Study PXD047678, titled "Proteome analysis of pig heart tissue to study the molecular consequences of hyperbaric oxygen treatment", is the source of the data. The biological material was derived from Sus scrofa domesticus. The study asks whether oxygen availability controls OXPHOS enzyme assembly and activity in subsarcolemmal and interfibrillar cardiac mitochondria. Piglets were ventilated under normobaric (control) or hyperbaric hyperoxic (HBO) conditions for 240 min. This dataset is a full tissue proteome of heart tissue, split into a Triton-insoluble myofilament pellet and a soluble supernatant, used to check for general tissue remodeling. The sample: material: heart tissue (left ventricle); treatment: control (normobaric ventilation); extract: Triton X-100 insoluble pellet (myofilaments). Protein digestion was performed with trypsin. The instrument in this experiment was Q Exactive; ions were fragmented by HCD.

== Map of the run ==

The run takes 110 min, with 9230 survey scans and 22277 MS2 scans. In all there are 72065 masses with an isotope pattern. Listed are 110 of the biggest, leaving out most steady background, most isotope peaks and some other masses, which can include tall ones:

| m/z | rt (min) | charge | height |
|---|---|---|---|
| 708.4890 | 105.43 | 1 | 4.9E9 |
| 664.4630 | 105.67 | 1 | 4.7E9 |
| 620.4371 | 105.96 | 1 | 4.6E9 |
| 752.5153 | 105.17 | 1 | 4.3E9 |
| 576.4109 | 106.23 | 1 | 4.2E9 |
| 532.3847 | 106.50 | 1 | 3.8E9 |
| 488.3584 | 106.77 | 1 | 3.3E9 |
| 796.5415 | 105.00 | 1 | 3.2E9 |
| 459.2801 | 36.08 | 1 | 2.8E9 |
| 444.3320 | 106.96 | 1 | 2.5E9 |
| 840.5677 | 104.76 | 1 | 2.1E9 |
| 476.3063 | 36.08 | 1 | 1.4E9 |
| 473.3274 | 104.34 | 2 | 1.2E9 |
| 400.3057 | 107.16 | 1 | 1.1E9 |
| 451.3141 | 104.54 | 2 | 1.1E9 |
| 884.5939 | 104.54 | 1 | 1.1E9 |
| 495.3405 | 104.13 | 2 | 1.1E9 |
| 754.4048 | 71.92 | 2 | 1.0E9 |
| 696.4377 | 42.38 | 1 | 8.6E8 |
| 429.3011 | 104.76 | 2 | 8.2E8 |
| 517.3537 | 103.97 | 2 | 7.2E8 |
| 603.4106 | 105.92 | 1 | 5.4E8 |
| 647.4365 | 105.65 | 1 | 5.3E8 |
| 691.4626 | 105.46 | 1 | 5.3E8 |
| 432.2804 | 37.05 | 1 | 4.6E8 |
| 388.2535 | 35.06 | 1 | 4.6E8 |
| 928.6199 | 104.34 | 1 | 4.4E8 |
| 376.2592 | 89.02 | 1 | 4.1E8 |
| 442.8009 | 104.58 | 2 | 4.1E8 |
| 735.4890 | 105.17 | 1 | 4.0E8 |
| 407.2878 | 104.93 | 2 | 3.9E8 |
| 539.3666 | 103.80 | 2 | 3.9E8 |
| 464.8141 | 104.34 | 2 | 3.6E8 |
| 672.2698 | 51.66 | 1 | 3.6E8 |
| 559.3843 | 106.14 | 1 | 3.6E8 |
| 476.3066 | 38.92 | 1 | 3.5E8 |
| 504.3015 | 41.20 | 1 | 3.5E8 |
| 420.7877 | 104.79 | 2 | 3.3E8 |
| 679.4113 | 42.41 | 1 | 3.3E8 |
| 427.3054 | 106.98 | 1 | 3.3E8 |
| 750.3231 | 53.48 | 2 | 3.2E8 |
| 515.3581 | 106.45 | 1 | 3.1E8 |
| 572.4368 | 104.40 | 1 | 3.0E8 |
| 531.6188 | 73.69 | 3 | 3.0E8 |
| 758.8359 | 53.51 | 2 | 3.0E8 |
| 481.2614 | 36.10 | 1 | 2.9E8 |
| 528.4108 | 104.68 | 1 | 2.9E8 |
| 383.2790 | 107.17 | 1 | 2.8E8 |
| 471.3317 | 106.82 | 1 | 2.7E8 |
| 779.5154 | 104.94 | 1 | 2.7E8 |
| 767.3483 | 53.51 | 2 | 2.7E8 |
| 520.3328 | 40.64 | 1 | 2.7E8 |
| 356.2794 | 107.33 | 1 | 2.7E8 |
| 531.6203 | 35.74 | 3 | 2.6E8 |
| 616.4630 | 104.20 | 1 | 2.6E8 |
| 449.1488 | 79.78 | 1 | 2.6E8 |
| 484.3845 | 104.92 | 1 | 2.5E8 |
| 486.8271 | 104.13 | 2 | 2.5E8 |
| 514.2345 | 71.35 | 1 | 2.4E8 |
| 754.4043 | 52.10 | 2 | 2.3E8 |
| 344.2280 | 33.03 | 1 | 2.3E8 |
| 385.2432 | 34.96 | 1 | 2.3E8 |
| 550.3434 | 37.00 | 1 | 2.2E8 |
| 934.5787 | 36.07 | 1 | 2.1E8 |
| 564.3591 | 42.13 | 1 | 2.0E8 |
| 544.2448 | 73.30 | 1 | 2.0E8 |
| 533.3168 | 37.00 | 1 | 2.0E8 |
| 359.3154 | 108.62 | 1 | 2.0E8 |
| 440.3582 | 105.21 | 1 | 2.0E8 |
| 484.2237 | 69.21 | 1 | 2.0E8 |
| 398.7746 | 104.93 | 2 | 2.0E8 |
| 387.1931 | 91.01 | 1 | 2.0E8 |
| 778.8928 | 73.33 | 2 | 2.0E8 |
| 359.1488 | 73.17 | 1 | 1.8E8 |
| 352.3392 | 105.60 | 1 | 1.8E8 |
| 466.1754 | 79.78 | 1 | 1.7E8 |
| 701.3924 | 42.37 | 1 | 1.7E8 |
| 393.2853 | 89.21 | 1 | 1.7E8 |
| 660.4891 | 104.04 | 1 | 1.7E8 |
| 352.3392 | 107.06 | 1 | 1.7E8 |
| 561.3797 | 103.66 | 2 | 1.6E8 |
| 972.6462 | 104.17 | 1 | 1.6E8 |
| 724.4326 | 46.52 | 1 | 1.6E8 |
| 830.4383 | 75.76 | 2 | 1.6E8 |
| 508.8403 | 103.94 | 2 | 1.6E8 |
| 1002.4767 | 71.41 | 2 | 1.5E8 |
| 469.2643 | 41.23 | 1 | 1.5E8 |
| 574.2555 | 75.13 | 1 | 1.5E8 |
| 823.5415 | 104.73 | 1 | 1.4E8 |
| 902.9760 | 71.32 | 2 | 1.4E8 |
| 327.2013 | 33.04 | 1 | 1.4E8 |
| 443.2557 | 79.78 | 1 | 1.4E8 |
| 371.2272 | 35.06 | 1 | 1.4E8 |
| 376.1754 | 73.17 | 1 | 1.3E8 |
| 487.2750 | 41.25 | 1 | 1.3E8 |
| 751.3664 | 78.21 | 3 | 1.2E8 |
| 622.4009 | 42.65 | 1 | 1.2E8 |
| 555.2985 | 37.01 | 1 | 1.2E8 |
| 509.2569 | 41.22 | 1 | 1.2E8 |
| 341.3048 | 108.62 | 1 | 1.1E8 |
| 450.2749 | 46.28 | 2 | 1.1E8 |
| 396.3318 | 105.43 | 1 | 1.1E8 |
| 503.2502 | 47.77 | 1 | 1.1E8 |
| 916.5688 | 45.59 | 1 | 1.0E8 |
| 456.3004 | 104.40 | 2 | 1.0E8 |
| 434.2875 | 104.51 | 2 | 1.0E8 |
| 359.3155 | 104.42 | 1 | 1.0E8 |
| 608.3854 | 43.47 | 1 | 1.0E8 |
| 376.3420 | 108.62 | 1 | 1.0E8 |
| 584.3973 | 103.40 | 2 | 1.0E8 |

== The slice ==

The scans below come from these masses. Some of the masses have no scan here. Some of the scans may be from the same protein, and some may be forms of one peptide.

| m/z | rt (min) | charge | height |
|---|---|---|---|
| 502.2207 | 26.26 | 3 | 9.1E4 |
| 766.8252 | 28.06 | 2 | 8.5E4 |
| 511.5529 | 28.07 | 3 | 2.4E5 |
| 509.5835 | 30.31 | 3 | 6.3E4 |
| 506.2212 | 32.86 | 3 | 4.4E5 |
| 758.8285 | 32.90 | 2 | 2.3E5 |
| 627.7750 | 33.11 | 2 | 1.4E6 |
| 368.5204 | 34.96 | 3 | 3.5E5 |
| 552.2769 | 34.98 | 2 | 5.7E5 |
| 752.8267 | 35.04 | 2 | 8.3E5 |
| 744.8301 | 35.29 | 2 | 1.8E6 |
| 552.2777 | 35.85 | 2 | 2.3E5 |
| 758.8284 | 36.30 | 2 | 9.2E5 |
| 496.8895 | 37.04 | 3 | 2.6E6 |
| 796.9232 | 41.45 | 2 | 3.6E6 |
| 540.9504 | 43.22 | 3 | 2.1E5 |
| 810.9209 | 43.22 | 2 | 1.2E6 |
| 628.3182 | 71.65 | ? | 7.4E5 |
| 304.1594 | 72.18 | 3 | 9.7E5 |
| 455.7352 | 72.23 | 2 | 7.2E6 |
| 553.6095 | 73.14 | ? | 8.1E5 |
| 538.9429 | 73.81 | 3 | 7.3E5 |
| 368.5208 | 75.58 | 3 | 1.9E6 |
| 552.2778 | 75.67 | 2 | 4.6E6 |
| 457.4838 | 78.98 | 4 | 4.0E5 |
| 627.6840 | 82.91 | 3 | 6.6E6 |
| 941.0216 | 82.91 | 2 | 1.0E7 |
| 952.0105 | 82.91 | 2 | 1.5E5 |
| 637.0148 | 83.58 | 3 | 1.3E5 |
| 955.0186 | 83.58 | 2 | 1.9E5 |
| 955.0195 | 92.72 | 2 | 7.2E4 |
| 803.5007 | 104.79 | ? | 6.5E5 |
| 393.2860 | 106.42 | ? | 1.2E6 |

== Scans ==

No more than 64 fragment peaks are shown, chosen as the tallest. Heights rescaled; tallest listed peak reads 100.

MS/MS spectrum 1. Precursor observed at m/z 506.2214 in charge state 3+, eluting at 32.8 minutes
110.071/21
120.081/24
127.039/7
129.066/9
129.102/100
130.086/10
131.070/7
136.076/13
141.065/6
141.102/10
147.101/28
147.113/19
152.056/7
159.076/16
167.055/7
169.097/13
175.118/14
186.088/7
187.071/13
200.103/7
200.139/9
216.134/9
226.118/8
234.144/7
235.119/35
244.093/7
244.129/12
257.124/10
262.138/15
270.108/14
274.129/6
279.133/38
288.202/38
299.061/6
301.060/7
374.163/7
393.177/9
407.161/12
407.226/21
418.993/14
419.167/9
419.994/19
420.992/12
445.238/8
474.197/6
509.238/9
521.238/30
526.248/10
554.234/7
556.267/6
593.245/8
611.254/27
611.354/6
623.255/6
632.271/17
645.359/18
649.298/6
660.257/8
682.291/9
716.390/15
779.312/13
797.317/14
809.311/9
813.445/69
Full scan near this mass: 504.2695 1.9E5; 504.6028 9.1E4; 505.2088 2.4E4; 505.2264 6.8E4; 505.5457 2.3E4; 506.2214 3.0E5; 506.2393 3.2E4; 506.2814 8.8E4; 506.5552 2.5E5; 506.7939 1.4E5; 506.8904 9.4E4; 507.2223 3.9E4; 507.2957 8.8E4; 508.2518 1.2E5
Matched peaks:
- 147.113: y(1) +K
- 262.138: y(2) +S[Formyl]
- 393.177: y(3) +M
- 521.238: y(5) +GA
- 649.298: y(6) +Q
- 235.119: b(2) +HP
- 407.161: b(4) +GD
- 554.234: b(5) +F
- 611.254: b(6) +G
- 682.291: b(7) +A
- 797.317: b(8) +D
- 129.102: y(1)-18
- 130.086: y(1)-17
- 244.129: y(2)-18
- 632.271: y(6)-17
- 274.129: b(3)-18
- 593.245: b(6)-18
- 779.312: b(8)-18
- 244.093: int(GAD)
- 257.124: int(AQG)
- 270.108: int(PGD)
- 474.197: int(PGDFG)
- 110.071: Imm-H
- 120.081: Imm-F
Interpretation: HPGDFGADAQGAMS[Formyl]K [good]
Protein: Myoglobin (MB, P02189)

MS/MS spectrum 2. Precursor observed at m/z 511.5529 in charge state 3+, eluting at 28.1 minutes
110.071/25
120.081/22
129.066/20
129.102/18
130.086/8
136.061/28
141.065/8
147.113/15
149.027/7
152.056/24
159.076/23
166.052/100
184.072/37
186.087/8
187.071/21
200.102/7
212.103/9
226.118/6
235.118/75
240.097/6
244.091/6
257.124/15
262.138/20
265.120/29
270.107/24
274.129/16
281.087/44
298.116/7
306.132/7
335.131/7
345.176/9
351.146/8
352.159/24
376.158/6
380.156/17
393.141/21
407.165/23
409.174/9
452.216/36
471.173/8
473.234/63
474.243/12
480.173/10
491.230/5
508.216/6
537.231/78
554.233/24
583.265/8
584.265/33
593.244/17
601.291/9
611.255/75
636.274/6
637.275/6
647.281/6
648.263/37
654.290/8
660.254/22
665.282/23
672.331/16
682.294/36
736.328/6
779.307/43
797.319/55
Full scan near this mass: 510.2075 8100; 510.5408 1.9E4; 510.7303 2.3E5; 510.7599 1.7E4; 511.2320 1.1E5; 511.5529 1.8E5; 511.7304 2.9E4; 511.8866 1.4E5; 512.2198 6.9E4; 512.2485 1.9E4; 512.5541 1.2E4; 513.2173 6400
Compared with scan 1, the neutral mass is about 15.99 Da heavier. The peaks in common include that scan's b(2), b(4), b(5), b(6), b(7), b(8), y(1) and y(2). Moved by the same mass: scan 1's y(3) to 409.174, y(5) to 537.231, y(6) to 665.282.
Matched peaks:
- 147.113: y(1) +K
- 262.138: y(2) +S[Formyl]
- 409.174: y(3) +M[Oxidation]
- 537.231: y(5) +GA
- 665.282: y(6) +Q
- 736.328: y(7) +A
- 235.118: b(2) +HP
- 407.165: b(4) +GD
- 554.233: b(5) +F
- 611.255: b(6) +G
- 306.132: b(6)^2
- 682.294: b(7) +A
- 797.319: b(8) +D
- 129.102: y(1)-18
- 130.086: y(1)-17
- 345.176: y(3)-64
- 473.234: y(5)-64
- 601.291: y(6)-64
- 647.281: y(6)-18
- 648.263: y(6)-17
- 672.331: y(7)-64
- 274.129: b(3)-18
- 593.244: b(6)-18
- 779.307: b(8)-18
- 129.066: int(GA)
- 159.076: int(AD-28)
- 186.087: int(QG)
- 187.071: int(AD)
- 200.102: int(AQ)
- 244.091: int(GAD)
- 257.124: int(AQG)
- 270.107: int(PGD)
- 110.071: Imm-H
- 120.081: Imm-F
Interpretation: HPGDFGADAQGAM[Oxidation]S[Formyl]K [good]
Protein: Myoglobin (MB, P02189)

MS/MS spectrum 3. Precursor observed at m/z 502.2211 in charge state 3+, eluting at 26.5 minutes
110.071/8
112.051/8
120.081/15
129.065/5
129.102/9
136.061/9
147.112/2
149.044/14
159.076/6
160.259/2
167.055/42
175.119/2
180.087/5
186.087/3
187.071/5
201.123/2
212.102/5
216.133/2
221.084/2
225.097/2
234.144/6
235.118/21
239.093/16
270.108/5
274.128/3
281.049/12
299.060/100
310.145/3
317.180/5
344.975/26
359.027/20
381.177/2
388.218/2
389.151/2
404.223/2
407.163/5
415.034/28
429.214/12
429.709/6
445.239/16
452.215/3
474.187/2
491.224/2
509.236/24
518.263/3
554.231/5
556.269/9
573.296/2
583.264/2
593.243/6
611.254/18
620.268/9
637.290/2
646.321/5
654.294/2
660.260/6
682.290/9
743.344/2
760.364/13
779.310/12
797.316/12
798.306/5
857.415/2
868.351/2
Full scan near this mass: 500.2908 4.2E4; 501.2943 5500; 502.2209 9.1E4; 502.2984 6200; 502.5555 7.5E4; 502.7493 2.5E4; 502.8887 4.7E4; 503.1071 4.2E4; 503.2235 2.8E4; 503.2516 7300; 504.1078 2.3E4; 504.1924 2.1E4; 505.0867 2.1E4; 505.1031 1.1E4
Compared with scan 2, the neutral mass is about 28.00 Da lighter. Recurring here: scan 2's b(2), b(4), b(5), b(6), b(7), b(8) and y(1). Shifted by that mass: that scan's y(2) to 234.144, y(3) to 381.177, y(5) to 509.236, y(6) to 637.290.
Matched peaks:
- 147.112: y(1) +K
- 234.144: y(2) +S
- 381.177: y(3) +M[Oxidation]
- 452.215: y(4) +A
- 509.236: y(5) +G
- 637.290: y(6) +Q
- 235.118: b(2) +HP
- 407.163: b(4) +GD
- 554.231: b(5) +F
- 611.254: b(6) +G
- 682.290: b(7) +A
- 797.316: b(8) +D
- 868.351: b(9) +A
- 129.102: y(1)-18
- 216.133: y(2)-18
- 317.180: y(3)-64
- 388.218: y(4)-64
- 445.239: y(5)-64
- 491.224: y(5)-18
- 573.296: y(6)-64
- 620.268: y(6)-17
- 310.145: y(6)-18^2
- 274.128: b(3)-18
- 389.151: b(4)-18
- 593.243: b(6)-18
- 779.310: b(8)-18
- 654.294: a(7)
- 270.108: int(PGD)
- 110.071: Imm-H
- 120.081: Imm-F
Interpretation: HPGDFGADAQGAM[Oxidation]SK [firm]
Protein: Myoglobin (MB, P02189)

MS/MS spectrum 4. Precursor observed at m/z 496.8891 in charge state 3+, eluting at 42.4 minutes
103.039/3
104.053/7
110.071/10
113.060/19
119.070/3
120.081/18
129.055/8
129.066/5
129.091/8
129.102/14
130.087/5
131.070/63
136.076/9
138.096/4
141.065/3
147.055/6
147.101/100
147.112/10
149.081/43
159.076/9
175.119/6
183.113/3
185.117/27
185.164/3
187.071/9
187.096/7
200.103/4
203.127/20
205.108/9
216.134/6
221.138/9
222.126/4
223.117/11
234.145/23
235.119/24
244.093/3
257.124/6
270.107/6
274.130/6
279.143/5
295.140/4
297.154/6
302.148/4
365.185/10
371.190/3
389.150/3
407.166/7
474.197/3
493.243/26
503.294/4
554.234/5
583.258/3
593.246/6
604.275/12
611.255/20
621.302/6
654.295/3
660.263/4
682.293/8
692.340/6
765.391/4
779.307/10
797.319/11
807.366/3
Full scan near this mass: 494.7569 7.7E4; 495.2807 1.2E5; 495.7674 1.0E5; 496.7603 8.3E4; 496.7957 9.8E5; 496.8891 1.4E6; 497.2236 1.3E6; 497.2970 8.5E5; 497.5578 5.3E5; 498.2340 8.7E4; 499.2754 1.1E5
Relative to scan 3, this peptide measures about 16.00 Da lighter. Shared peaks include scan 3's b(2), b(4), b(5), b(6), b(7), b(8), y(1) and y(2). Shifted by that mass: scan 3's y(3) to 365.185, y(5) to 493.243, y(6) to 621.302.
Matched peaks:
- 147.112: y(1) +K
- 234.145: y(2) +S
- 365.185: y(3) +M
- 493.243: y(5) +GA
- 621.302: y(6) +Q
- 692.340: y(7) +A
- 807.366: y(8) +D
- 235.119: b(2) +HP
- 407.166: b(4) +GD
- 554.234: b(5) +F
- 611.255: b(6) +G
- 682.293: b(7) +A
- 797.319: b(8) +D
- 129.102: y(1)-18
- 130.087: y(1)-17
- 216.134: y(2)-18
- 604.275: y(6)-17
- 302.148: y(6)-18^2
- 274.130: b(3)-18
- 593.246: b(6)-18
- 779.307: b(8)-18
- 583.258: a(6)
- 654.295: a(7)
- 244.093: int(GAD)
- 257.124: int(AQG)
- 270.107: int(PGD)
- 474.197: int(PGDFG)
- 104.053: Imm-M
- 110.071: Imm-H
- 120.081: Imm-F
Interpretation: HPGDFGADAQGAMSK [firm]
Protein: Myoglobin (MB, P02189)

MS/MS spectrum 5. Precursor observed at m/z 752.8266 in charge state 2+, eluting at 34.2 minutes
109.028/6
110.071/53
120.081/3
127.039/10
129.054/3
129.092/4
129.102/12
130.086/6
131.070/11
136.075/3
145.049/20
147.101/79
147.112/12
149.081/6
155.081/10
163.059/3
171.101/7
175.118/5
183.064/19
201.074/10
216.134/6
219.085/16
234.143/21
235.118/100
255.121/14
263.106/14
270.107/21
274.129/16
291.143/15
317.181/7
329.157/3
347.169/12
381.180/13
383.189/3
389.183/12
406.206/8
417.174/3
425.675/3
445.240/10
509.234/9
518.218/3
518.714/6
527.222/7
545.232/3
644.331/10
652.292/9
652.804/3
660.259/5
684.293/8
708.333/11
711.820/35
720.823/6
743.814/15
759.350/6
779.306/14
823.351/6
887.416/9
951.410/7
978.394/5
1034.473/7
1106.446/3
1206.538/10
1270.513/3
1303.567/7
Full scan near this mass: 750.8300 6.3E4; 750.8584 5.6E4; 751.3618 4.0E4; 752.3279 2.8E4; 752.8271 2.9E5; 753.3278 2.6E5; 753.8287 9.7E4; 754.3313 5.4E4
The same neutral mass as scan 3, at another charge, but 8 min later. The peaks in common include scan 3's b(2), y(1), y(2), y(3) and y(5).
Matched peaks:
- 147.112: y(1) +K
- 234.143: y(2) +S
- 381.180: y(3) +M[Oxidation]
- 509.234: y(5) +GA
- 708.333: y(7) +AQ
- 823.351: y(8) +D
- 951.410: y(10) +GA
- 1270.513: y(13) +GDF
- 684.293: y(14)^2 +P
- 235.118: b(2) +HP
- 527.222: b(11)^2
- 129.102: y(1)-18
- 130.086: y(1)-17
- 216.134: y(2)-18
- 317.181: y(3)-64
- 445.240: y(5)-64
- 644.331: y(7)-64
- 887.416: y(10)-64
- 1206.538: y(13)-64
- 652.292: y(14)-64^2
- 274.129: b(3)-18
- 779.306: b(8)-18
- 425.675: b(9)-18^2
- 978.394: b(10)-18
- 518.218: b(11)-18^2
- 518.714: b(11)-17^2
- 1106.446: b(12)-18
- 720.823: precursor-64^2
- 743.814: precursor-18^2
- 155.081: int(PG)
- 270.107: int(PGD)
- 417.174: int(PGDF)
- 545.232: int(PGDFGA)
- 110.071: Imm-H
- 120.081: Imm-F
Interpretation: HPGDFGADAQGAM[Oxidation]SK [firm]
Protein: Myoglobin (MB, P02189)

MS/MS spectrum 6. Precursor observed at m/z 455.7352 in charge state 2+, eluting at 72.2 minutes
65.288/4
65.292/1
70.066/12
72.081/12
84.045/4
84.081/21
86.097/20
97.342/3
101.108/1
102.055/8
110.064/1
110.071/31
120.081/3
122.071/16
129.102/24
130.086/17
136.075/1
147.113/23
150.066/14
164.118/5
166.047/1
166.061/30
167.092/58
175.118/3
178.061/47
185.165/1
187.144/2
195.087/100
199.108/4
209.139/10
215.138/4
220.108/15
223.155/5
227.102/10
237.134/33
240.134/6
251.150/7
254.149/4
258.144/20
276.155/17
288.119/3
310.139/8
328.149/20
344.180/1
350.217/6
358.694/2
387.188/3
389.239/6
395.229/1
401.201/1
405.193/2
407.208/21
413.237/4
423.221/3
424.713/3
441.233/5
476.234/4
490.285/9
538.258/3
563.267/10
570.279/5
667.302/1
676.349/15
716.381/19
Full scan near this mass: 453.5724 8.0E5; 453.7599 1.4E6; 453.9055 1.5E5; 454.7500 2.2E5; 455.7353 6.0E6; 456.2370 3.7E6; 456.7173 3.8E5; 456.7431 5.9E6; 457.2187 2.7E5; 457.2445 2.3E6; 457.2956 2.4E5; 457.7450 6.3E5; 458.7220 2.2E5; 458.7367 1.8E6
Matched peaks:
- 147.113: y(1) +K
- 276.155: y(2) +E
- 389.239: y(3) +L
- 490.285: y(4) +T
- 716.381: y(6) +PE
- 358.694: y(6)^2
- 195.087: b(2) +GH
- 129.102: y(1)-18
- 130.086: y(1)-17
- 258.144: y(2)-18
- 237.134: y(4)-17^2
- 167.092: a(2)
- 187.144: int(TL-28)
- 199.108: int(PE-28)
- 215.138: int(TL)
- 227.102: int(PE)
- 310.139: int(PET-18)
- 328.149: int(PET)
- 344.180: int(ETL)
- 441.233: int(PETL)
- 570.279: int(PETLE)
- 70.066: Imm-P
- 84.045: Imm-E-18
- 84.081: Imm-K-17
- 86.097: Imm-L/I
- 101.108: Imm-K
- 102.055: Imm-E
- 110.071: Imm-H
Interpretation: GHPETLEK [firm]
Protein: Myoglobin (MB, P02189)

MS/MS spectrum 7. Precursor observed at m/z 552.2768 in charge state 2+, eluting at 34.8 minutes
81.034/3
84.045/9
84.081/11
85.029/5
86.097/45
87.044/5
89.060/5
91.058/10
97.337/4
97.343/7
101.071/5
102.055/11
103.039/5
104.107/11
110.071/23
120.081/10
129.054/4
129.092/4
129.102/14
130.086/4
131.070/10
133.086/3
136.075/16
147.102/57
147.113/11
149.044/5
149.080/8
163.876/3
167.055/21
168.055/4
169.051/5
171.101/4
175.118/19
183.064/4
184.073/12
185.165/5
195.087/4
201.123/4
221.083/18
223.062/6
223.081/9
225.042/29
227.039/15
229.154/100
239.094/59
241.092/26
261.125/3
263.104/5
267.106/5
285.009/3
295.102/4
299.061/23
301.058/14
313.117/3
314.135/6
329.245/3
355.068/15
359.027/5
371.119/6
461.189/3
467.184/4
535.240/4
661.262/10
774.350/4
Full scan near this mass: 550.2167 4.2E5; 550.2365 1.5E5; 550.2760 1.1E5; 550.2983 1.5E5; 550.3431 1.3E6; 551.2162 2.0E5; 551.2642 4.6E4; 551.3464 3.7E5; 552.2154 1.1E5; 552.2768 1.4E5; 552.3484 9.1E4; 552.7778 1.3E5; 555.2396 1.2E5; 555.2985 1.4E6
Matched peaks:
- 229.154: y(2) +PL
- 195.087: b(2) +GH
- 461.189: b(4) +HE
- 661.262: b(6) +AE
- 774.350: b(7) +L
- 314.135: b(3)-18
- 467.184: int(HEAE)
- 84.045: Imm-E-18
- 86.097: Imm-L/I
- 102.055: Imm-E
- 110.071: Imm-H
Interpretation: GHHEAELTPL [good]
Protein: Myoglobin (MB, P02189)

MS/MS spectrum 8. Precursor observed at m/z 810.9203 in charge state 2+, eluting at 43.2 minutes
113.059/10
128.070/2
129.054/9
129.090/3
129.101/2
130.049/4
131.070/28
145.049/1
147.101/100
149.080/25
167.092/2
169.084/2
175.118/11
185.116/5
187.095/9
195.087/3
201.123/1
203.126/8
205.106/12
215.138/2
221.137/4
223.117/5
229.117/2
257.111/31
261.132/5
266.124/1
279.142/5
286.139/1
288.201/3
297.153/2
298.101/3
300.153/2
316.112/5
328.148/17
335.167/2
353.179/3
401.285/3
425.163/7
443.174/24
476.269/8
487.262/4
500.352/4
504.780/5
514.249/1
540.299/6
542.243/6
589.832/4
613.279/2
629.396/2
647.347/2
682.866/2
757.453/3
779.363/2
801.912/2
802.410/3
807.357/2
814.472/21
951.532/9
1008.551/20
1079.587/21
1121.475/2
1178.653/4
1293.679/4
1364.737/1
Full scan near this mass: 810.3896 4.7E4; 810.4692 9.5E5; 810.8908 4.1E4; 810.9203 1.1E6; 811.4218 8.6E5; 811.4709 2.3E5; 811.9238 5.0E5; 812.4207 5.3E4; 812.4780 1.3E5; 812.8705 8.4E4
Matched peaks:
- 175.118: y(1) +R
- 288.201: y(2) +I
- 401.285: y(3) +L
- 500.352: y(4) +V
- 629.396: y(5) +E
- 757.453: y(6) +Q
- 814.472: y(7) +G
- 951.532: y(8) +H
- 476.269: y(8)^2
- 1008.551: y(9) +G
- 504.780: y(9)^2
- 1079.587: y(10) +A
- 540.299: y(10)^2
- 1178.653: y(11) +V
- 589.832: y(11)^2
- 1293.679: y(12) +D
- 647.347: y(12)^2
- 682.866: y(13)^2 +A
- 128.070: b(1) +[Formyl]-V
- 257.111: b(2) +E
- 328.148: b(3) +A
- 443.174: b(4) +D
- 542.243: b(5) +V
- 613.279: b(6) +A
- 807.357: b(8) +GH
- 1121.475: b(11) +GQE
- 425.163: b(4)-18
- 229.117: a(2)
- 300.153: a(3)
- 514.249: a(5)
- 779.363: a(8)
- 801.912: precursor-18^2
- 167.092: int(GH-28)
- 195.087: int(GH)
- 266.124: int(AGH)
- 286.139: int(ADV)
- 298.101: int(EAD-18)
- 316.112: int(EAD)
- 802.410: precursor-18^2 M+1
Interpretation: [Formyl]-VEADVAGHGQEVLIR [good]
Protein: Myoglobin (MB, P02189)

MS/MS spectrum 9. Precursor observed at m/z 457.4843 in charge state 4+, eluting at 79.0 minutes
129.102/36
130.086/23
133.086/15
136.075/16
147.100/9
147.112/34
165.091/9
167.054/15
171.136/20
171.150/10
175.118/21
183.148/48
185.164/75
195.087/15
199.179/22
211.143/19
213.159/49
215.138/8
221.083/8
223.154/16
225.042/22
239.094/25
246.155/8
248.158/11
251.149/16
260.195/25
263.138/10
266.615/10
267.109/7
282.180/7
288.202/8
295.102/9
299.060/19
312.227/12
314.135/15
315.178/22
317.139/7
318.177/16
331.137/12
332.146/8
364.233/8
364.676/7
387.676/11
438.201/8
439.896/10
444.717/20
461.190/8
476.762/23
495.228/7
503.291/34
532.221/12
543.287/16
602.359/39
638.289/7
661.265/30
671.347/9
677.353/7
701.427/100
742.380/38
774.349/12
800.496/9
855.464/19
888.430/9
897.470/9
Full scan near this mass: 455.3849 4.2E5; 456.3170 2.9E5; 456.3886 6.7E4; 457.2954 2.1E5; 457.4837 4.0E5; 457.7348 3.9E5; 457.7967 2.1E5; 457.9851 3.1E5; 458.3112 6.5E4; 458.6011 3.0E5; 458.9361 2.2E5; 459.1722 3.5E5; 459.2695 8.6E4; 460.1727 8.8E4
Relative to scan 7, this peptide measures about 723.37 Da heavier. Shared peaks include scan 7's b(2), b(4), b(6) and b(7).
Matched peaks:
- 147.112: y(1) +K
- 248.158: y(2) +T
- 543.287: y(5) +SHA
- 671.347: y(6) +Q
- 742.380: y(7) +A
- 855.464: y(8) +L
- 476.762: y(9)^2 +P
- 318.177: y(9)^3
- 195.087: b(2) +GH
- 332.146: b(3) +H
- 461.190: b(4) +E
- 532.221: b(5) +A
- 266.615: b(5)^2
- 661.265: b(6) +E
- 331.137: b(6)^2
- 774.349: b(7) +L
- 387.676: b(7)^2
- 438.201: b(8)^2 +T
- 129.102: y(1)-18
- 130.086: y(1)-17
- 263.138: y(5)-18^2
- 314.135: b(3)-18
- 282.180: int(PLA)
Interpretation: GHHEAELTPLAQSHATK [firm]
Protein: Myoglobin (MB, P02189)

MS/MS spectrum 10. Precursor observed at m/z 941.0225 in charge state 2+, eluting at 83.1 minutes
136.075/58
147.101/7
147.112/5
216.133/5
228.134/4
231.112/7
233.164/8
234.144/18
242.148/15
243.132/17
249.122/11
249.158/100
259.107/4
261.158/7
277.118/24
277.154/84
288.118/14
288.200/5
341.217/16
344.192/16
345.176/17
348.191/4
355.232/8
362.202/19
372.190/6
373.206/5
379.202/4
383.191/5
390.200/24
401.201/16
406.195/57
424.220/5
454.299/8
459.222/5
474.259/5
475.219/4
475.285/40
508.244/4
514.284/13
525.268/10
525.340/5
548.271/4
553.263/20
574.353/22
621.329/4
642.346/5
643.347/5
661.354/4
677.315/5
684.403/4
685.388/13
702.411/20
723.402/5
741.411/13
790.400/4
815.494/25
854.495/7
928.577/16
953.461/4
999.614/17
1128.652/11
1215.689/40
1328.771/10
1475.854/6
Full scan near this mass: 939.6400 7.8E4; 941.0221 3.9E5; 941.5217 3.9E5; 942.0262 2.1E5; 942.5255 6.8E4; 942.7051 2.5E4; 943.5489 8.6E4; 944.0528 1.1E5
Matched peaks:
- 147.112: y(1) +K
- 234.144: y(2) +S
- 362.202: y(3) +Q
- 475.285: y(4) +L
- 574.353: y(5) +V
- 702.411: y(6) +Q
- 815.494: y(7) +I
- 928.577: y(8) +I
- 999.614: y(9) +A
- 1128.652: y(10) +E
- 1215.689: y(11) +S
- 1328.771: y(12) +I
- 277.154: b(2) +YL
- 406.195: b(3) +E
- 553.263: b(4) +F
- 953.461: b(8)
- 216.133: y(2)-18
- 344.192: y(3)-18
- 345.176: y(3)-17
- 684.403: y(6)-18
- 685.388: y(6)-17
- 249.158: a(2)
- 525.268: a(4)
- 228.134: int(QV)
- 233.164: int(FI-28)
- 242.148: int(IQ)
- 243.132: int(LE)
- 249.122: int(EF-28)
- 259.107: int(EF-18)
- 261.158: int(FI)
- 277.118: int(EF)
- 288.118: int(SEA)
- 341.217: int(IQV)
- 348.191: int(FIS)
- 355.232: int(IIQ)
- 372.190: int(LEF-18)
- 390.200: int(LEF)
- 401.201: int(ISEA)
- 454.299: int(IIQV)
- 136.075: Imm-Y
Interpretation: YLEFISEAIIQVLQSK [firm]
Protein: Myoglobin (MB, P02189)

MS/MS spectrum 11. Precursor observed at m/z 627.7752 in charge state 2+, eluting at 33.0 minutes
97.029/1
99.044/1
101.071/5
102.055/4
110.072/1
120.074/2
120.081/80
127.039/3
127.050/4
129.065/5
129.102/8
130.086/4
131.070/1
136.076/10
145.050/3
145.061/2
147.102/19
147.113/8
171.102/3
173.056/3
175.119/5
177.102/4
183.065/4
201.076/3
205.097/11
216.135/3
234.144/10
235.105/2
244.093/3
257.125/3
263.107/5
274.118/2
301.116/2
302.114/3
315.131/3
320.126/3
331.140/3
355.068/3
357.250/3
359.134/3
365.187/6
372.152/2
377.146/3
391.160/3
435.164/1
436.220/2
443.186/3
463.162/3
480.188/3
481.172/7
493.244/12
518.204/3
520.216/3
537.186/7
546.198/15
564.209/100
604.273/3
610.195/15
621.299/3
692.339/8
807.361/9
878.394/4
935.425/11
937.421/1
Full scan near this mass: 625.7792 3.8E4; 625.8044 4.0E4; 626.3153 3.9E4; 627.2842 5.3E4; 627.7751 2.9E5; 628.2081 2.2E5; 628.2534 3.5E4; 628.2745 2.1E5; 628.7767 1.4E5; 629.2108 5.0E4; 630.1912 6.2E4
Relative to scan 4, this peptide measures about 234.11 Da lighter. The peaks in common include that scan's y(1), y(2), y(3), y(5), y(6), y(7) and y(8). Moved by the same mass: scan 4's b(4) to 173.056 (b(2) here), b(5) to 320.126 (b(3) here), b(6) to 377.146 (b(4) here).
Matched peaks:
- 147.113: y(1) +K
- 234.144: y(2) +S
- 365.187: y(3) +M
- 436.220: y(4) +A
- 493.244: y(5) +G
- 621.299: y(6) +Q
- 692.339: y(7) +A
- 807.361: y(8) +D
- 878.394: y(9) +A
- 935.425: y(10) +G
- 173.056: b(2) +GD
- 320.126: b(3) +F
- 377.146: b(4) +G
- 129.102: y(1)-18
- 130.086: y(1)-17
- 216.135: y(2)-18
- 604.273: y(6)-17
- 302.114: b(3)-18
- 359.134: b(4)-18
- 145.061: a(2)
- 244.093: int(GAD)
- 257.125: int(AQG)
- 315.131: int(DAQ)
- 372.152: int(DAQG)
- 391.160: int(DFGA)
- 101.071: Imm-Q
- 120.081: Imm-F
Interpretation: GDFGADAQGAMSK [firm]
Protein: Myoglobin (MB, P02189)

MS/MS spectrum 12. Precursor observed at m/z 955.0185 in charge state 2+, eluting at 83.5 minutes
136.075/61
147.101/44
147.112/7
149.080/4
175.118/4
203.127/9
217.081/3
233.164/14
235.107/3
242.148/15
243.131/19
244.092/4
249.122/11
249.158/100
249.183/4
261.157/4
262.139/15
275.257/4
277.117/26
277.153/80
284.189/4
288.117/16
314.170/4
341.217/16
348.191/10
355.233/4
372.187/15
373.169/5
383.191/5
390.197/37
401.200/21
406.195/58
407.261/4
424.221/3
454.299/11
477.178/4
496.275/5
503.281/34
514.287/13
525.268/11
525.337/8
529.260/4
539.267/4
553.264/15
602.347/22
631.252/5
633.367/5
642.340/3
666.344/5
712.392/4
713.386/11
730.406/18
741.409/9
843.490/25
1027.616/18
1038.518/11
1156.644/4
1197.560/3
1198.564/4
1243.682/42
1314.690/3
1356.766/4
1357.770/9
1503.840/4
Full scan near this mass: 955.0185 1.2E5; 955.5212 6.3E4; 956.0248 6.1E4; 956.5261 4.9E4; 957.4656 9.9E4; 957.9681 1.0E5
Against scan 10, this peptide measures about 27.99 Da heavier. The peaks in common include scan 10's b(2), b(3), b(4) and y(1). Moved by the same mass: scan 10's y(2) to 262.139, y(3) to 390.197, y(4) to 503.281, y(5) to 602.347, y(6) to 730.406.
Matched peaks:
- 147.112: y(1) +K
- 262.139: y(2) +S[Formyl]
- 390.197: y(3) +Q
- 503.281: y(4) +L
- 602.347: y(5) +V
- 730.406: y(6) +Q
- 843.490: y(7) +I
- 1027.616: y(9) +AI
- 1156.644: y(10) +E
- 1243.682: y(11) +S
- 1356.766: y(12) +I
- 1503.840: y(13) +F
- 277.153: b(2) +YL
- 406.195: b(3) +E
- 553.264: b(4) +F
- 666.344: b(5) +I
- 372.187: y(3)-18
- 373.169: y(3)-17
- 712.392: y(6)-18
- 713.386: y(6)-17
- 249.158: a(2)
- 525.268: a(4)
- 217.081: int(SE)
- 233.164: int(FI-28)
- 242.148: int(IQ)
- 243.131: int(LE)
- 244.092: int(QS[Formyl])
- 249.122: int(EF-28)
- 261.157: int(FI)
- 277.117: int(EF)
- 288.117: int(SEA)
- 314.170: int(EAI)
- 341.217: int(IQV)
- 348.191: int(FIS)
- 355.233: int(IIQ)
- 401.200: int(ISEA)
- 454.299: int(IIQV)
- 136.075: Imm-Y
Interpretation: YLEFISEAIIQVLQS[Formyl]K [good]
Protein: Myoglobin (MB, P02189)

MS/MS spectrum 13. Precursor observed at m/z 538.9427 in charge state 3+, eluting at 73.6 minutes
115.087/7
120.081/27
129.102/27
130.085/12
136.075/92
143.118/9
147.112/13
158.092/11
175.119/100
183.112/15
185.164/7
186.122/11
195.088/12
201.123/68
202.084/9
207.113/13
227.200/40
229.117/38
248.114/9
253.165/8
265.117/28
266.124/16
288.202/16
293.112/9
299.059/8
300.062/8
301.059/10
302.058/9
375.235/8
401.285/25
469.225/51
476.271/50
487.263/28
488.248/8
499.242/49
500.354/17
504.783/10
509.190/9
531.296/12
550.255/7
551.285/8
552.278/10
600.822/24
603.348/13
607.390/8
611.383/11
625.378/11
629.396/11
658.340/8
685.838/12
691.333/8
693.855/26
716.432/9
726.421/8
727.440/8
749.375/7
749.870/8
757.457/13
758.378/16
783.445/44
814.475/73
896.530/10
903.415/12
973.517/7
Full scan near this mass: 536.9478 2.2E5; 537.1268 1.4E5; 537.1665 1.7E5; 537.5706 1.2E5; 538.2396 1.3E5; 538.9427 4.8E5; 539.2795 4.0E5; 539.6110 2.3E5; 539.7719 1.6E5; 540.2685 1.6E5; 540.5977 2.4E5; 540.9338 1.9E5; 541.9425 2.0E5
Matched peaks: none made
Interpretation: no peptide assigned

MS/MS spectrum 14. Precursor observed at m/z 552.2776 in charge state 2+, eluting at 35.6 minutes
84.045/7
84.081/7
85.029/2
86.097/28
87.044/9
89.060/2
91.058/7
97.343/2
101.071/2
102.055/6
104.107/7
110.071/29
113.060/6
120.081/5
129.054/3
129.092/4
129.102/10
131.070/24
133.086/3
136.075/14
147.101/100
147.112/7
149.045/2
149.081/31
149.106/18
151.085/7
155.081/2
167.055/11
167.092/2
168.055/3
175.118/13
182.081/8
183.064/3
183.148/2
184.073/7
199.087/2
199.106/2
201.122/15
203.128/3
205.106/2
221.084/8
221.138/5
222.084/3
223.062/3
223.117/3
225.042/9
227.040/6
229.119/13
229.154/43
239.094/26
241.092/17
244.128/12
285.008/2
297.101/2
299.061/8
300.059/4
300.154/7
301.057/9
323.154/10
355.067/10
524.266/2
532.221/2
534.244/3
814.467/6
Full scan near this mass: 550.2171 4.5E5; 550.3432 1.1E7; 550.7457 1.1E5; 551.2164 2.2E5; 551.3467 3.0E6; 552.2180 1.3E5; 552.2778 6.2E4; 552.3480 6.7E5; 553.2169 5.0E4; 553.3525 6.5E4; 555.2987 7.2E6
Matched peaks: none made
Interpretation: unassigned

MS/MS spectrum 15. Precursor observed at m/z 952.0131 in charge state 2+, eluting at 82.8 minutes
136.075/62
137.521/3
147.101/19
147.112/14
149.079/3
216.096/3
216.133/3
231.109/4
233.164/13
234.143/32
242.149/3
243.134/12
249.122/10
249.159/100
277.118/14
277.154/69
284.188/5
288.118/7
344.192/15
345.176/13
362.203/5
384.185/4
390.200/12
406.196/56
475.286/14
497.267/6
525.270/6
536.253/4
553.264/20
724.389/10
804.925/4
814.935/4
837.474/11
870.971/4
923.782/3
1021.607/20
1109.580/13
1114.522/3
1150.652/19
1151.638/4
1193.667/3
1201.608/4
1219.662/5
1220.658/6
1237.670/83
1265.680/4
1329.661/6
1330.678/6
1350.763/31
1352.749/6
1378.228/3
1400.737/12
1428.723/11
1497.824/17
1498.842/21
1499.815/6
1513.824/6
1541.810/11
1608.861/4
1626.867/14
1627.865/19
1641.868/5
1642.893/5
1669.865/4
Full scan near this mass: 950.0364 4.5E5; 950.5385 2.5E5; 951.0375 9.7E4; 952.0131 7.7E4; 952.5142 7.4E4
Matched peaks: none made
Interpretation: unknown

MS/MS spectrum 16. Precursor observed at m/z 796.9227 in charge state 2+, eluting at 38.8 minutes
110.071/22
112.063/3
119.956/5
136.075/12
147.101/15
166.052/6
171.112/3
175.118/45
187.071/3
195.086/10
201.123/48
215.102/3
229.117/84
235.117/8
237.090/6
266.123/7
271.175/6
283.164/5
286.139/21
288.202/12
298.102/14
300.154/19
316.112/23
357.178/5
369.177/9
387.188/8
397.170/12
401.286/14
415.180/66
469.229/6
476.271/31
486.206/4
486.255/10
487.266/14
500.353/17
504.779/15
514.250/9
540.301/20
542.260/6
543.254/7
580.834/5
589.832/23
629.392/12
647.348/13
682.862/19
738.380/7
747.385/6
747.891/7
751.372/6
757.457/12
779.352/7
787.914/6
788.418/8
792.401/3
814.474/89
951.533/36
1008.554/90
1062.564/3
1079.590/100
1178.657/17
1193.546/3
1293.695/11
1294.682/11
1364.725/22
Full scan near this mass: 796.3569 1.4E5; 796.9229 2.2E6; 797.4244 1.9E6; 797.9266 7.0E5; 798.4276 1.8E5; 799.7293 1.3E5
Relative to scan 8, the neutral mass is about 28.00 Da lighter. Recurring here: scan 8's y(9)^2, y(10), y(10)^2, y(11), y(11)^2, y(12), y(12)^2 and y(13)^2. Shifted by that mass: that scan's b(2) to 229.117, b(3) to 300.154, b(4) to 415.180, b(5) to 514.250.
Matched peaks:
- 175.118: y(1) +R
- 288.202: y(2) +I
- 401.286: y(3) +L
- 500.353: y(4) +V
- 629.392: y(5) +E
- 757.457: y(6) +Q
- 814.474: y(7) +G
- 951.533: y(8) +H
- 476.271: y(8)^2
- 1008.554: y(9) +G
- 504.779: y(9)^2
- 1079.590: y(10) +A
- 540.301: y(10)^2
- 1178.657: y(11) +V
- 589.832: y(11)^2
- 1293.695: y(12) +D
- 647.348: y(12)^2
- 1364.725: y(13) +A
- 682.862: y(13)^2
- 747.385: y(14)^2 +E
- 229.117: b(2) +VE
- 300.154: b(3) +A
- 415.180: b(4) +D
- 514.250: b(5) +V
- 271.175: y(2)-17
- 1062.564: y(10)-17
- 580.834: y(11)-18^2
- 738.380: y(14)-18^2
- 397.170: b(4)-18
- 201.123: a(2)
- 387.188: a(4)
- 486.255: a(5)
- 787.914: precursor-18^2
- 171.112: int(VA)
- 187.071: int(AD)
- 195.086: int(GH)
- 215.102: int(DV)
- 266.123: int(AGH)
- 286.139: int(ADV)
- 298.102: int(EAD-18)
- 316.112: int(EAD)
- 357.178: int(QEV)
- 110.071: Imm-H
- 747.891: y(14)^2 M+1
- 788.418: precursor-18^2 M+1
Interpretation: VEADVAGHGQEVLIR [firm]
Protein: Myoglobin (MB, P02189)

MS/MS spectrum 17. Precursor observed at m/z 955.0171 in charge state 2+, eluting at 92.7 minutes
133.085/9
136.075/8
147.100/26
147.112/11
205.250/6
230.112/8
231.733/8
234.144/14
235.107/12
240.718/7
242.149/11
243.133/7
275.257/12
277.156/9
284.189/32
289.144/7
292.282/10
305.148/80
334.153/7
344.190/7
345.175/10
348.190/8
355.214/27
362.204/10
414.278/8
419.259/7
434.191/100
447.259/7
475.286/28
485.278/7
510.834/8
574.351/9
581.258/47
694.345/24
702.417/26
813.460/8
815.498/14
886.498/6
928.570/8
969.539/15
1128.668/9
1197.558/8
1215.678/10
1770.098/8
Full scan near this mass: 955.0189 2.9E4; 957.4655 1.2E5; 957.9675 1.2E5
Relative to scan 10, this peptide measures about 27.99 Da heavier. Shared peaks include that scan's y(3), y(4), y(5), y(6), y(7), y(8), y(10) and y(11). Moved by the same mass: scan 10's b(2) to 305.148, b(3) to 434.191, b(4) to 581.258.
Matched peaks:
- 147.112: y(1) +K
- 234.144: y(2) +S
- 362.204: y(3) +Q
- 475.286: y(4) +L
- 574.351: y(5) +V
- 702.417: y(6) +Q
- 815.498: y(7) +I
- 928.570: y(8) +I
- 1128.668: y(10) +EA
- 1215.678: y(11) +S
- 305.148: b(2) +[Formyl]-YL
- 434.191: b(3) +E
- 581.258: b(4) +F
- 694.345: b(5) +I
- 344.190: y(3)-18
- 345.175: y(3)-17
- 277.156: a(2)
- 242.149: int(IQ)
- 243.133: int(LE)
- 348.190: int(FIS)
- 136.075: Imm-Y
Interpretation: [Formyl]-YLEFISEAIIQVLQSK [good]
Protein: Myoglobin (MB, P02189)

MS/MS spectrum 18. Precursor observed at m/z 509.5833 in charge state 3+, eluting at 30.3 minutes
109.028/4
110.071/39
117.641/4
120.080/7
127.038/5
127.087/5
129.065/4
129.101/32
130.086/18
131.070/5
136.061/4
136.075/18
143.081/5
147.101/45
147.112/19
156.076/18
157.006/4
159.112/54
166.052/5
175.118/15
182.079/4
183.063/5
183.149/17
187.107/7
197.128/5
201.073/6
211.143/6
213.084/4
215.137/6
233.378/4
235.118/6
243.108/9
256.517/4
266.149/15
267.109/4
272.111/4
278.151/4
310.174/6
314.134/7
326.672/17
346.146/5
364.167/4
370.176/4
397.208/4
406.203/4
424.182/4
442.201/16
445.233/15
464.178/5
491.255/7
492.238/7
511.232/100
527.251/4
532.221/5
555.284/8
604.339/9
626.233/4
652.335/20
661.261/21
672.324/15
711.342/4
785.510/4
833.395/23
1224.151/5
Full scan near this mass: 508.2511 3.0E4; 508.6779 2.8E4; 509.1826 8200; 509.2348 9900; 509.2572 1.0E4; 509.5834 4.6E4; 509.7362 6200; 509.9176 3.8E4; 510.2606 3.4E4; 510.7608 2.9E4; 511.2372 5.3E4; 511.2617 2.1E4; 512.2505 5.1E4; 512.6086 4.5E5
Compared with scan 9, this peptide measures about 300.18 Da lighter. Shared peaks include scan 9's b(5) and b(6). Shifted by that mass, divided by the ion's charge: that scan's y(5) to 243.108 (y(2) here), y(7) to 442.201 (y(4) here), y(8) to 555.284 (y(5) here), y(9)^2 to 326.672 (y(6)^2 here).
Matched peaks:
- 156.076: y(1) +H
- 243.108: y(2) +S
- 442.201: y(4) +AQ
- 555.284: y(5) +L
- 652.335: y(6) +P
- 326.672: y(6)^2
- 532.221: b(5)
- 661.261: b(6) +E
- 314.134: b(3)-18
- 110.071: Imm-H
Interpretation: GHHEAELTPLAQSH [firm]
Protein: Myoglobin (MB, P02189)

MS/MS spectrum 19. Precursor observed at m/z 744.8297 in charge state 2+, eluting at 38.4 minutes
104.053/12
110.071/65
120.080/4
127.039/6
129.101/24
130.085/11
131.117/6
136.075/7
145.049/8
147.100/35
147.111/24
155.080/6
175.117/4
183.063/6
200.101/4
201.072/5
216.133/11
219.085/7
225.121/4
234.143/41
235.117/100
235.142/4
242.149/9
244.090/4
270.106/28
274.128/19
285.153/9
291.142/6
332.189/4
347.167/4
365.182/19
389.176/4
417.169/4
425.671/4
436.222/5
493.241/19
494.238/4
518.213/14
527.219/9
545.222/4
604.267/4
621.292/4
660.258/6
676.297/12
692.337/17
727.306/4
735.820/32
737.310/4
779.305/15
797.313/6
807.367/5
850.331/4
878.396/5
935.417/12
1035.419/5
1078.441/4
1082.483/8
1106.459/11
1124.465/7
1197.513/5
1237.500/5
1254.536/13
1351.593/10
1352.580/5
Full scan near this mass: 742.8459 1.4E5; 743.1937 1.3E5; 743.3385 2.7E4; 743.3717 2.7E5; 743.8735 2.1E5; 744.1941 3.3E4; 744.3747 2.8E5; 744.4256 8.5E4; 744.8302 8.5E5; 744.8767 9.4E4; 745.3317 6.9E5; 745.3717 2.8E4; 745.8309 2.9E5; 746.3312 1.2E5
The same neutral mass as scan 4, at another charge, but 4 min earlier. The peaks in common include that scan's b(8), y(1), y(2), y(3), y(5), y(6), y(7) and y(8).
Matched peaks:
- 147.111: y(1) +K
- 234.143: y(2) +S
- 365.182: y(3) +M
- 436.222: y(4) +A
- 493.241: y(5) +G
- 621.292: y(6) +Q
- 692.337: y(7) +A
- 807.367: y(8) +D
- 878.396: y(9) +A
- 935.417: y(10) +G
- 1082.483: y(11) +F
- 1197.513: y(12) +D
- 1254.536: y(13) +G
- 1351.593: y(14) +P
- 676.297: y(14)^2
- 235.117: b(2) +HP
- 797.313: b(8)
- 527.219: b(11)^2 +AQG
- 1124.465: b(12) +A
- 129.101: y(1)-18
- 130.085: y(1)-17
- 216.133: y(2)-18
- 347.167: y(3)-18
- 604.267: y(6)-17
- 274.128: b(3)-18
- 779.305: b(8)-18
- 850.331: b(9)-18
- 425.671: b(9)-18^2
- 1035.419: b(11)-18
- 518.213: b(11)-18^2
- 1106.459: b(12)-18
- 1237.500: b(13)-18
- 735.820: precursor-18^2
- 155.080: int(PG)
- 200.101: int(AQ)
- 244.090: int(GAD)
- 270.106: int(PGD)
- 104.053: Imm-M
- 110.071: Imm-H
- 120.080: Imm-F
Interpretation: HPGDFGADAQGAMSK [firm]
Protein: Myoglobin (MB, P02189)

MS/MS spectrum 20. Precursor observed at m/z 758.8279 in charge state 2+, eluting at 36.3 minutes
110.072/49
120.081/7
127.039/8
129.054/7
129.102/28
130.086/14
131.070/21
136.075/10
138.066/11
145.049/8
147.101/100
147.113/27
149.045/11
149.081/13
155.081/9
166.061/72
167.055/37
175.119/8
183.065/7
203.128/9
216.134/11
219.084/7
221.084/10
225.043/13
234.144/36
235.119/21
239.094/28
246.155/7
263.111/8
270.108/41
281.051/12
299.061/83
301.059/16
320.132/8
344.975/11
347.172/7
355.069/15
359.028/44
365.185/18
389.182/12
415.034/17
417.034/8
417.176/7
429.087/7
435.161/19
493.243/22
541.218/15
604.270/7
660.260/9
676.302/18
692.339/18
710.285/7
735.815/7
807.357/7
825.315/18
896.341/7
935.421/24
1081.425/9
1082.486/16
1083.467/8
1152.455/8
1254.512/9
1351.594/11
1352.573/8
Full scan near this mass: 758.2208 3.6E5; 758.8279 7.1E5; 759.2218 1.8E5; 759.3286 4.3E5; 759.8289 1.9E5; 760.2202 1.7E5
Against scan 4, this peptide measures about 28.00 Da heavier. The peaks in common include that scan's y(1), y(2), y(3), y(5), y(7) and y(8). Shifted by that mass: that scan's b(2) to 263.111, b(4) to 435.161, b(7) to 710.285, b(8) to 825.315.
Matched peaks:
- 147.113: y(1) +K
- 234.144: y(2) +S
- 365.185: y(3) +M
- 493.243: y(5) +GA
- 692.339: y(7) +AQ
- 807.357: y(8) +D
- 935.421: y(10) +GA
- 1082.486: y(11) +F
- 1351.594: y(14) +PGD
- 676.302: y(14)^2
- 166.061: b(1) +[Formyl]-H
- 263.111: b(2) +P
- 320.132: b(3) +G
- 435.161: b(4) +D
- 710.285: b(7) +FGA
- 825.315: b(8) +D
- 896.341: b(9) +A
- 1081.425: b(11) +QG
- 541.218: b(11)^2
- 1152.455: b(12) +A
- 129.102: y(1)-18
- 130.086: y(1)-17
- 216.134: y(2)-18
- 347.172: y(3)-18
- 604.270: y(6)-17
- 138.066: a(1)
- 235.119: a(2)
- 155.081: int(PG)
- 270.108: int(PGD)
- 417.176: int(PGDF)
- 110.072: Imm-H
- 120.081: Imm-F
Interpretation: [Formyl]-HPGDFGADAQGAMSK [good]
Protein: Myoglobin (MB, P02189)

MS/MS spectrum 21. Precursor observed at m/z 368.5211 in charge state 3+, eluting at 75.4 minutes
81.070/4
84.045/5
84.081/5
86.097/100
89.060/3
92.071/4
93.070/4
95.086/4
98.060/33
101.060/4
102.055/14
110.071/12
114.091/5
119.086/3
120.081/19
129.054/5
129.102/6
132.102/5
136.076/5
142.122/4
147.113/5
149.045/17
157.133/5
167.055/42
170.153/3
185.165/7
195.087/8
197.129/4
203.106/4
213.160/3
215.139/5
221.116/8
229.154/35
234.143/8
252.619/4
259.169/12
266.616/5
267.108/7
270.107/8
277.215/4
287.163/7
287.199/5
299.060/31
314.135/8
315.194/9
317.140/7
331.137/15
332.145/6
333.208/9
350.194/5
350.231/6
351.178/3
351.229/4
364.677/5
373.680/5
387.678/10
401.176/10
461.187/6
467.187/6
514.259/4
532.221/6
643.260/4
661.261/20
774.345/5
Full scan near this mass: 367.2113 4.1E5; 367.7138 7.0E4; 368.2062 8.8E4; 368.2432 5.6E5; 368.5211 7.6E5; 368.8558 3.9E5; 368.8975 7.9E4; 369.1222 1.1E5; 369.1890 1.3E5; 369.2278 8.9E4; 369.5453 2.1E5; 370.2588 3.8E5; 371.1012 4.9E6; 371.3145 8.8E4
Same neutral mass as scan 7, in a different charge state, but 41 min later. Shared peaks include scan 7's b(2), b(4), b(6), b(7) and y(2).
Matched peaks:
- 132.102: y(1) +L
- 229.154: y(2) +P
- 195.087: b(2) +GH
- 332.145: b(3) +H
- 461.187: b(4) +E
- 532.221: b(5) +A
- 266.616: b(5)^2
- 661.261: b(6) +E
- 331.137: b(6)^2
- 774.345: b(7) +L
- 387.678: b(7)^2
- 114.091: y(1)-18
- 314.135: b(3)-18
- 643.260: b(6)-18
- 467.187: int(HEAE)
- 84.045: Imm-E-18
- 86.097: Imm-L/I
- 102.055: Imm-E
- 110.071: Imm-H
Interpretation: GHHEAELTPL [firm]
Protein: Myoglobin (MB, P02189)

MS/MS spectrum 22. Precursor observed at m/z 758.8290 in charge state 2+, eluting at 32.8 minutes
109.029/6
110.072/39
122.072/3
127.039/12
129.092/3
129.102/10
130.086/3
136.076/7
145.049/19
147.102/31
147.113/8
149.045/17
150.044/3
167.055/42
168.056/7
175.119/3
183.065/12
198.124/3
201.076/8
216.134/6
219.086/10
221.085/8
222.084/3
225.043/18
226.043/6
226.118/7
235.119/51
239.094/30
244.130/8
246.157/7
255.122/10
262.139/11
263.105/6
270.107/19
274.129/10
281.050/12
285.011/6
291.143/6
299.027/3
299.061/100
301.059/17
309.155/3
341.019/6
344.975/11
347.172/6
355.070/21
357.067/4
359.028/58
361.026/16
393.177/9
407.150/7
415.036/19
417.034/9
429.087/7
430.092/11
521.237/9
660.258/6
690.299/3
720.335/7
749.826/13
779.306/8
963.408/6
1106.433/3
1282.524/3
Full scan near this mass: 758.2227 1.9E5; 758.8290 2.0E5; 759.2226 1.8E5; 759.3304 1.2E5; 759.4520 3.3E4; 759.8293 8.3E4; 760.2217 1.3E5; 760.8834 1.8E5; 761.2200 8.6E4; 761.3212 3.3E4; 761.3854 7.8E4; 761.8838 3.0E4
Same neutral mass as scan 1, at another charge and at about the same time. The peaks in common include scan 1's b(2), y(1), y(2), y(3) and y(5).
Matched peaks:
- 147.113: y(1) +K
- 262.139: y(2) +S[Formyl]
- 393.177: y(3) +M
- 521.237: y(5) +GA
- 720.335: y(7) +AQ
- 963.408: y(10) +GAD
- 1282.524: y(13) +GDF
- 690.299: y(14)^2 +P
- 235.119: b(2) +HP
- 129.102: y(1)-18
- 130.086: y(1)-17
- 244.130: y(2)-18
- 274.129: b(3)-18
- 779.306: b(8)-18
- 749.826: precursor-18^2
- 270.107: int(PGD)
- 110.072: Imm-H
Interpretation: HPGDFGADAQGAMS[Formyl]K [good]
Protein: Myoglobin (MB, P02189)

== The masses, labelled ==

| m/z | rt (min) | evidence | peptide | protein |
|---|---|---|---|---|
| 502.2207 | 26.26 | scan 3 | HPGDFGADAQGAM[Oxidation]SK | MB |
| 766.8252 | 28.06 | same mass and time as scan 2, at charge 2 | HPGDFGADAQGAM[Oxidation]S[Formyl]K | MB |
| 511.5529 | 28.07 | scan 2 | HPGDFGADAQGAM[Oxidation]S[Formyl]K | MB |
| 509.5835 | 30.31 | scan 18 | GHHEAELTPLAQSH | MB |
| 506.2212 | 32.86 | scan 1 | HPGDFGADAQGAMS[Formyl]K | MB |
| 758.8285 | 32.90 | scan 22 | HPGDFGADAQGAMS[Formyl]K | MB |
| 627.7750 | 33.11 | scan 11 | GDFGADAQGAMSK | MB |
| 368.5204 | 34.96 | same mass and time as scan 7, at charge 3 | GHHEAELTPL | MB |
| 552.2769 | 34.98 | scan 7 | GHHEAELTPL | MB |
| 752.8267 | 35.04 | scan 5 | HPGDFGADAQGAM[Oxidation]SK | MB |
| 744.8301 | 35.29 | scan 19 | HPGDFGADAQGAMSK | MB |
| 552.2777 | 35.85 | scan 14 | unassigned | - |
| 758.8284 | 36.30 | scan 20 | [Formyl]-HPGDFGADAQGAMSK | MB |
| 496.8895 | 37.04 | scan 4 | HPGDFGADAQGAMSK | MB |
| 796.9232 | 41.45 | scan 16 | VEADVAGHGQEVLIR | MB |
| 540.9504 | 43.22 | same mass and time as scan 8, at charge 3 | [Formyl]-VEADVAGHGQEVLIR | MB |
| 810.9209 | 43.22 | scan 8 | [Formyl]-VEADVAGHGQEVLIR | MB |
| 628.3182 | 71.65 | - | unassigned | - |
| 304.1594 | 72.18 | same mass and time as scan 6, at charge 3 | GHPETLEK | MB |
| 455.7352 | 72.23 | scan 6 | GHPETLEK | MB |
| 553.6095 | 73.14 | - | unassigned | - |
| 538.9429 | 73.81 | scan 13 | unassigned | - |
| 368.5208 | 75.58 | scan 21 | GHHEAELTPL | MB |
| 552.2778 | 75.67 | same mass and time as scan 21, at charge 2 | GHHEAELTPL | MB |
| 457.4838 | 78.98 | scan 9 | GHHEAELTPLAQSHATK | MB |
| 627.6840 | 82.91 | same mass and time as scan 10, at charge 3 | YLEFISEAIIQVLQSK | MB |
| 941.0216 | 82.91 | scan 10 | YLEFISEAIIQVLQSK | MB |
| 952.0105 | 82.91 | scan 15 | unassigned | - |
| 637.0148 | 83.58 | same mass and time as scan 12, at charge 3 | YLEFISEAIIQVLQS[Formyl]K | MB |
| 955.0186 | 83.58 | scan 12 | YLEFISEAIIQVLQS[Formyl]K | MB |
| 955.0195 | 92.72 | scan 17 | [Formyl]-YLEFISEAIIQVLQSK | MB |
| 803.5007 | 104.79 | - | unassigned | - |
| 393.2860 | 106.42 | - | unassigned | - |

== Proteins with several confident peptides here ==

- Scans 1, 2, 3, 4, 5, 6, 7, 8, 9, 10, 11, 12, 16, 17, 18, 19, 20, 21 and 22: 8 peptides of Myoglobin (MB, P02189). These scans cover residues 18-32, 36-43, 81-97 and 104-134 of its 154 residues.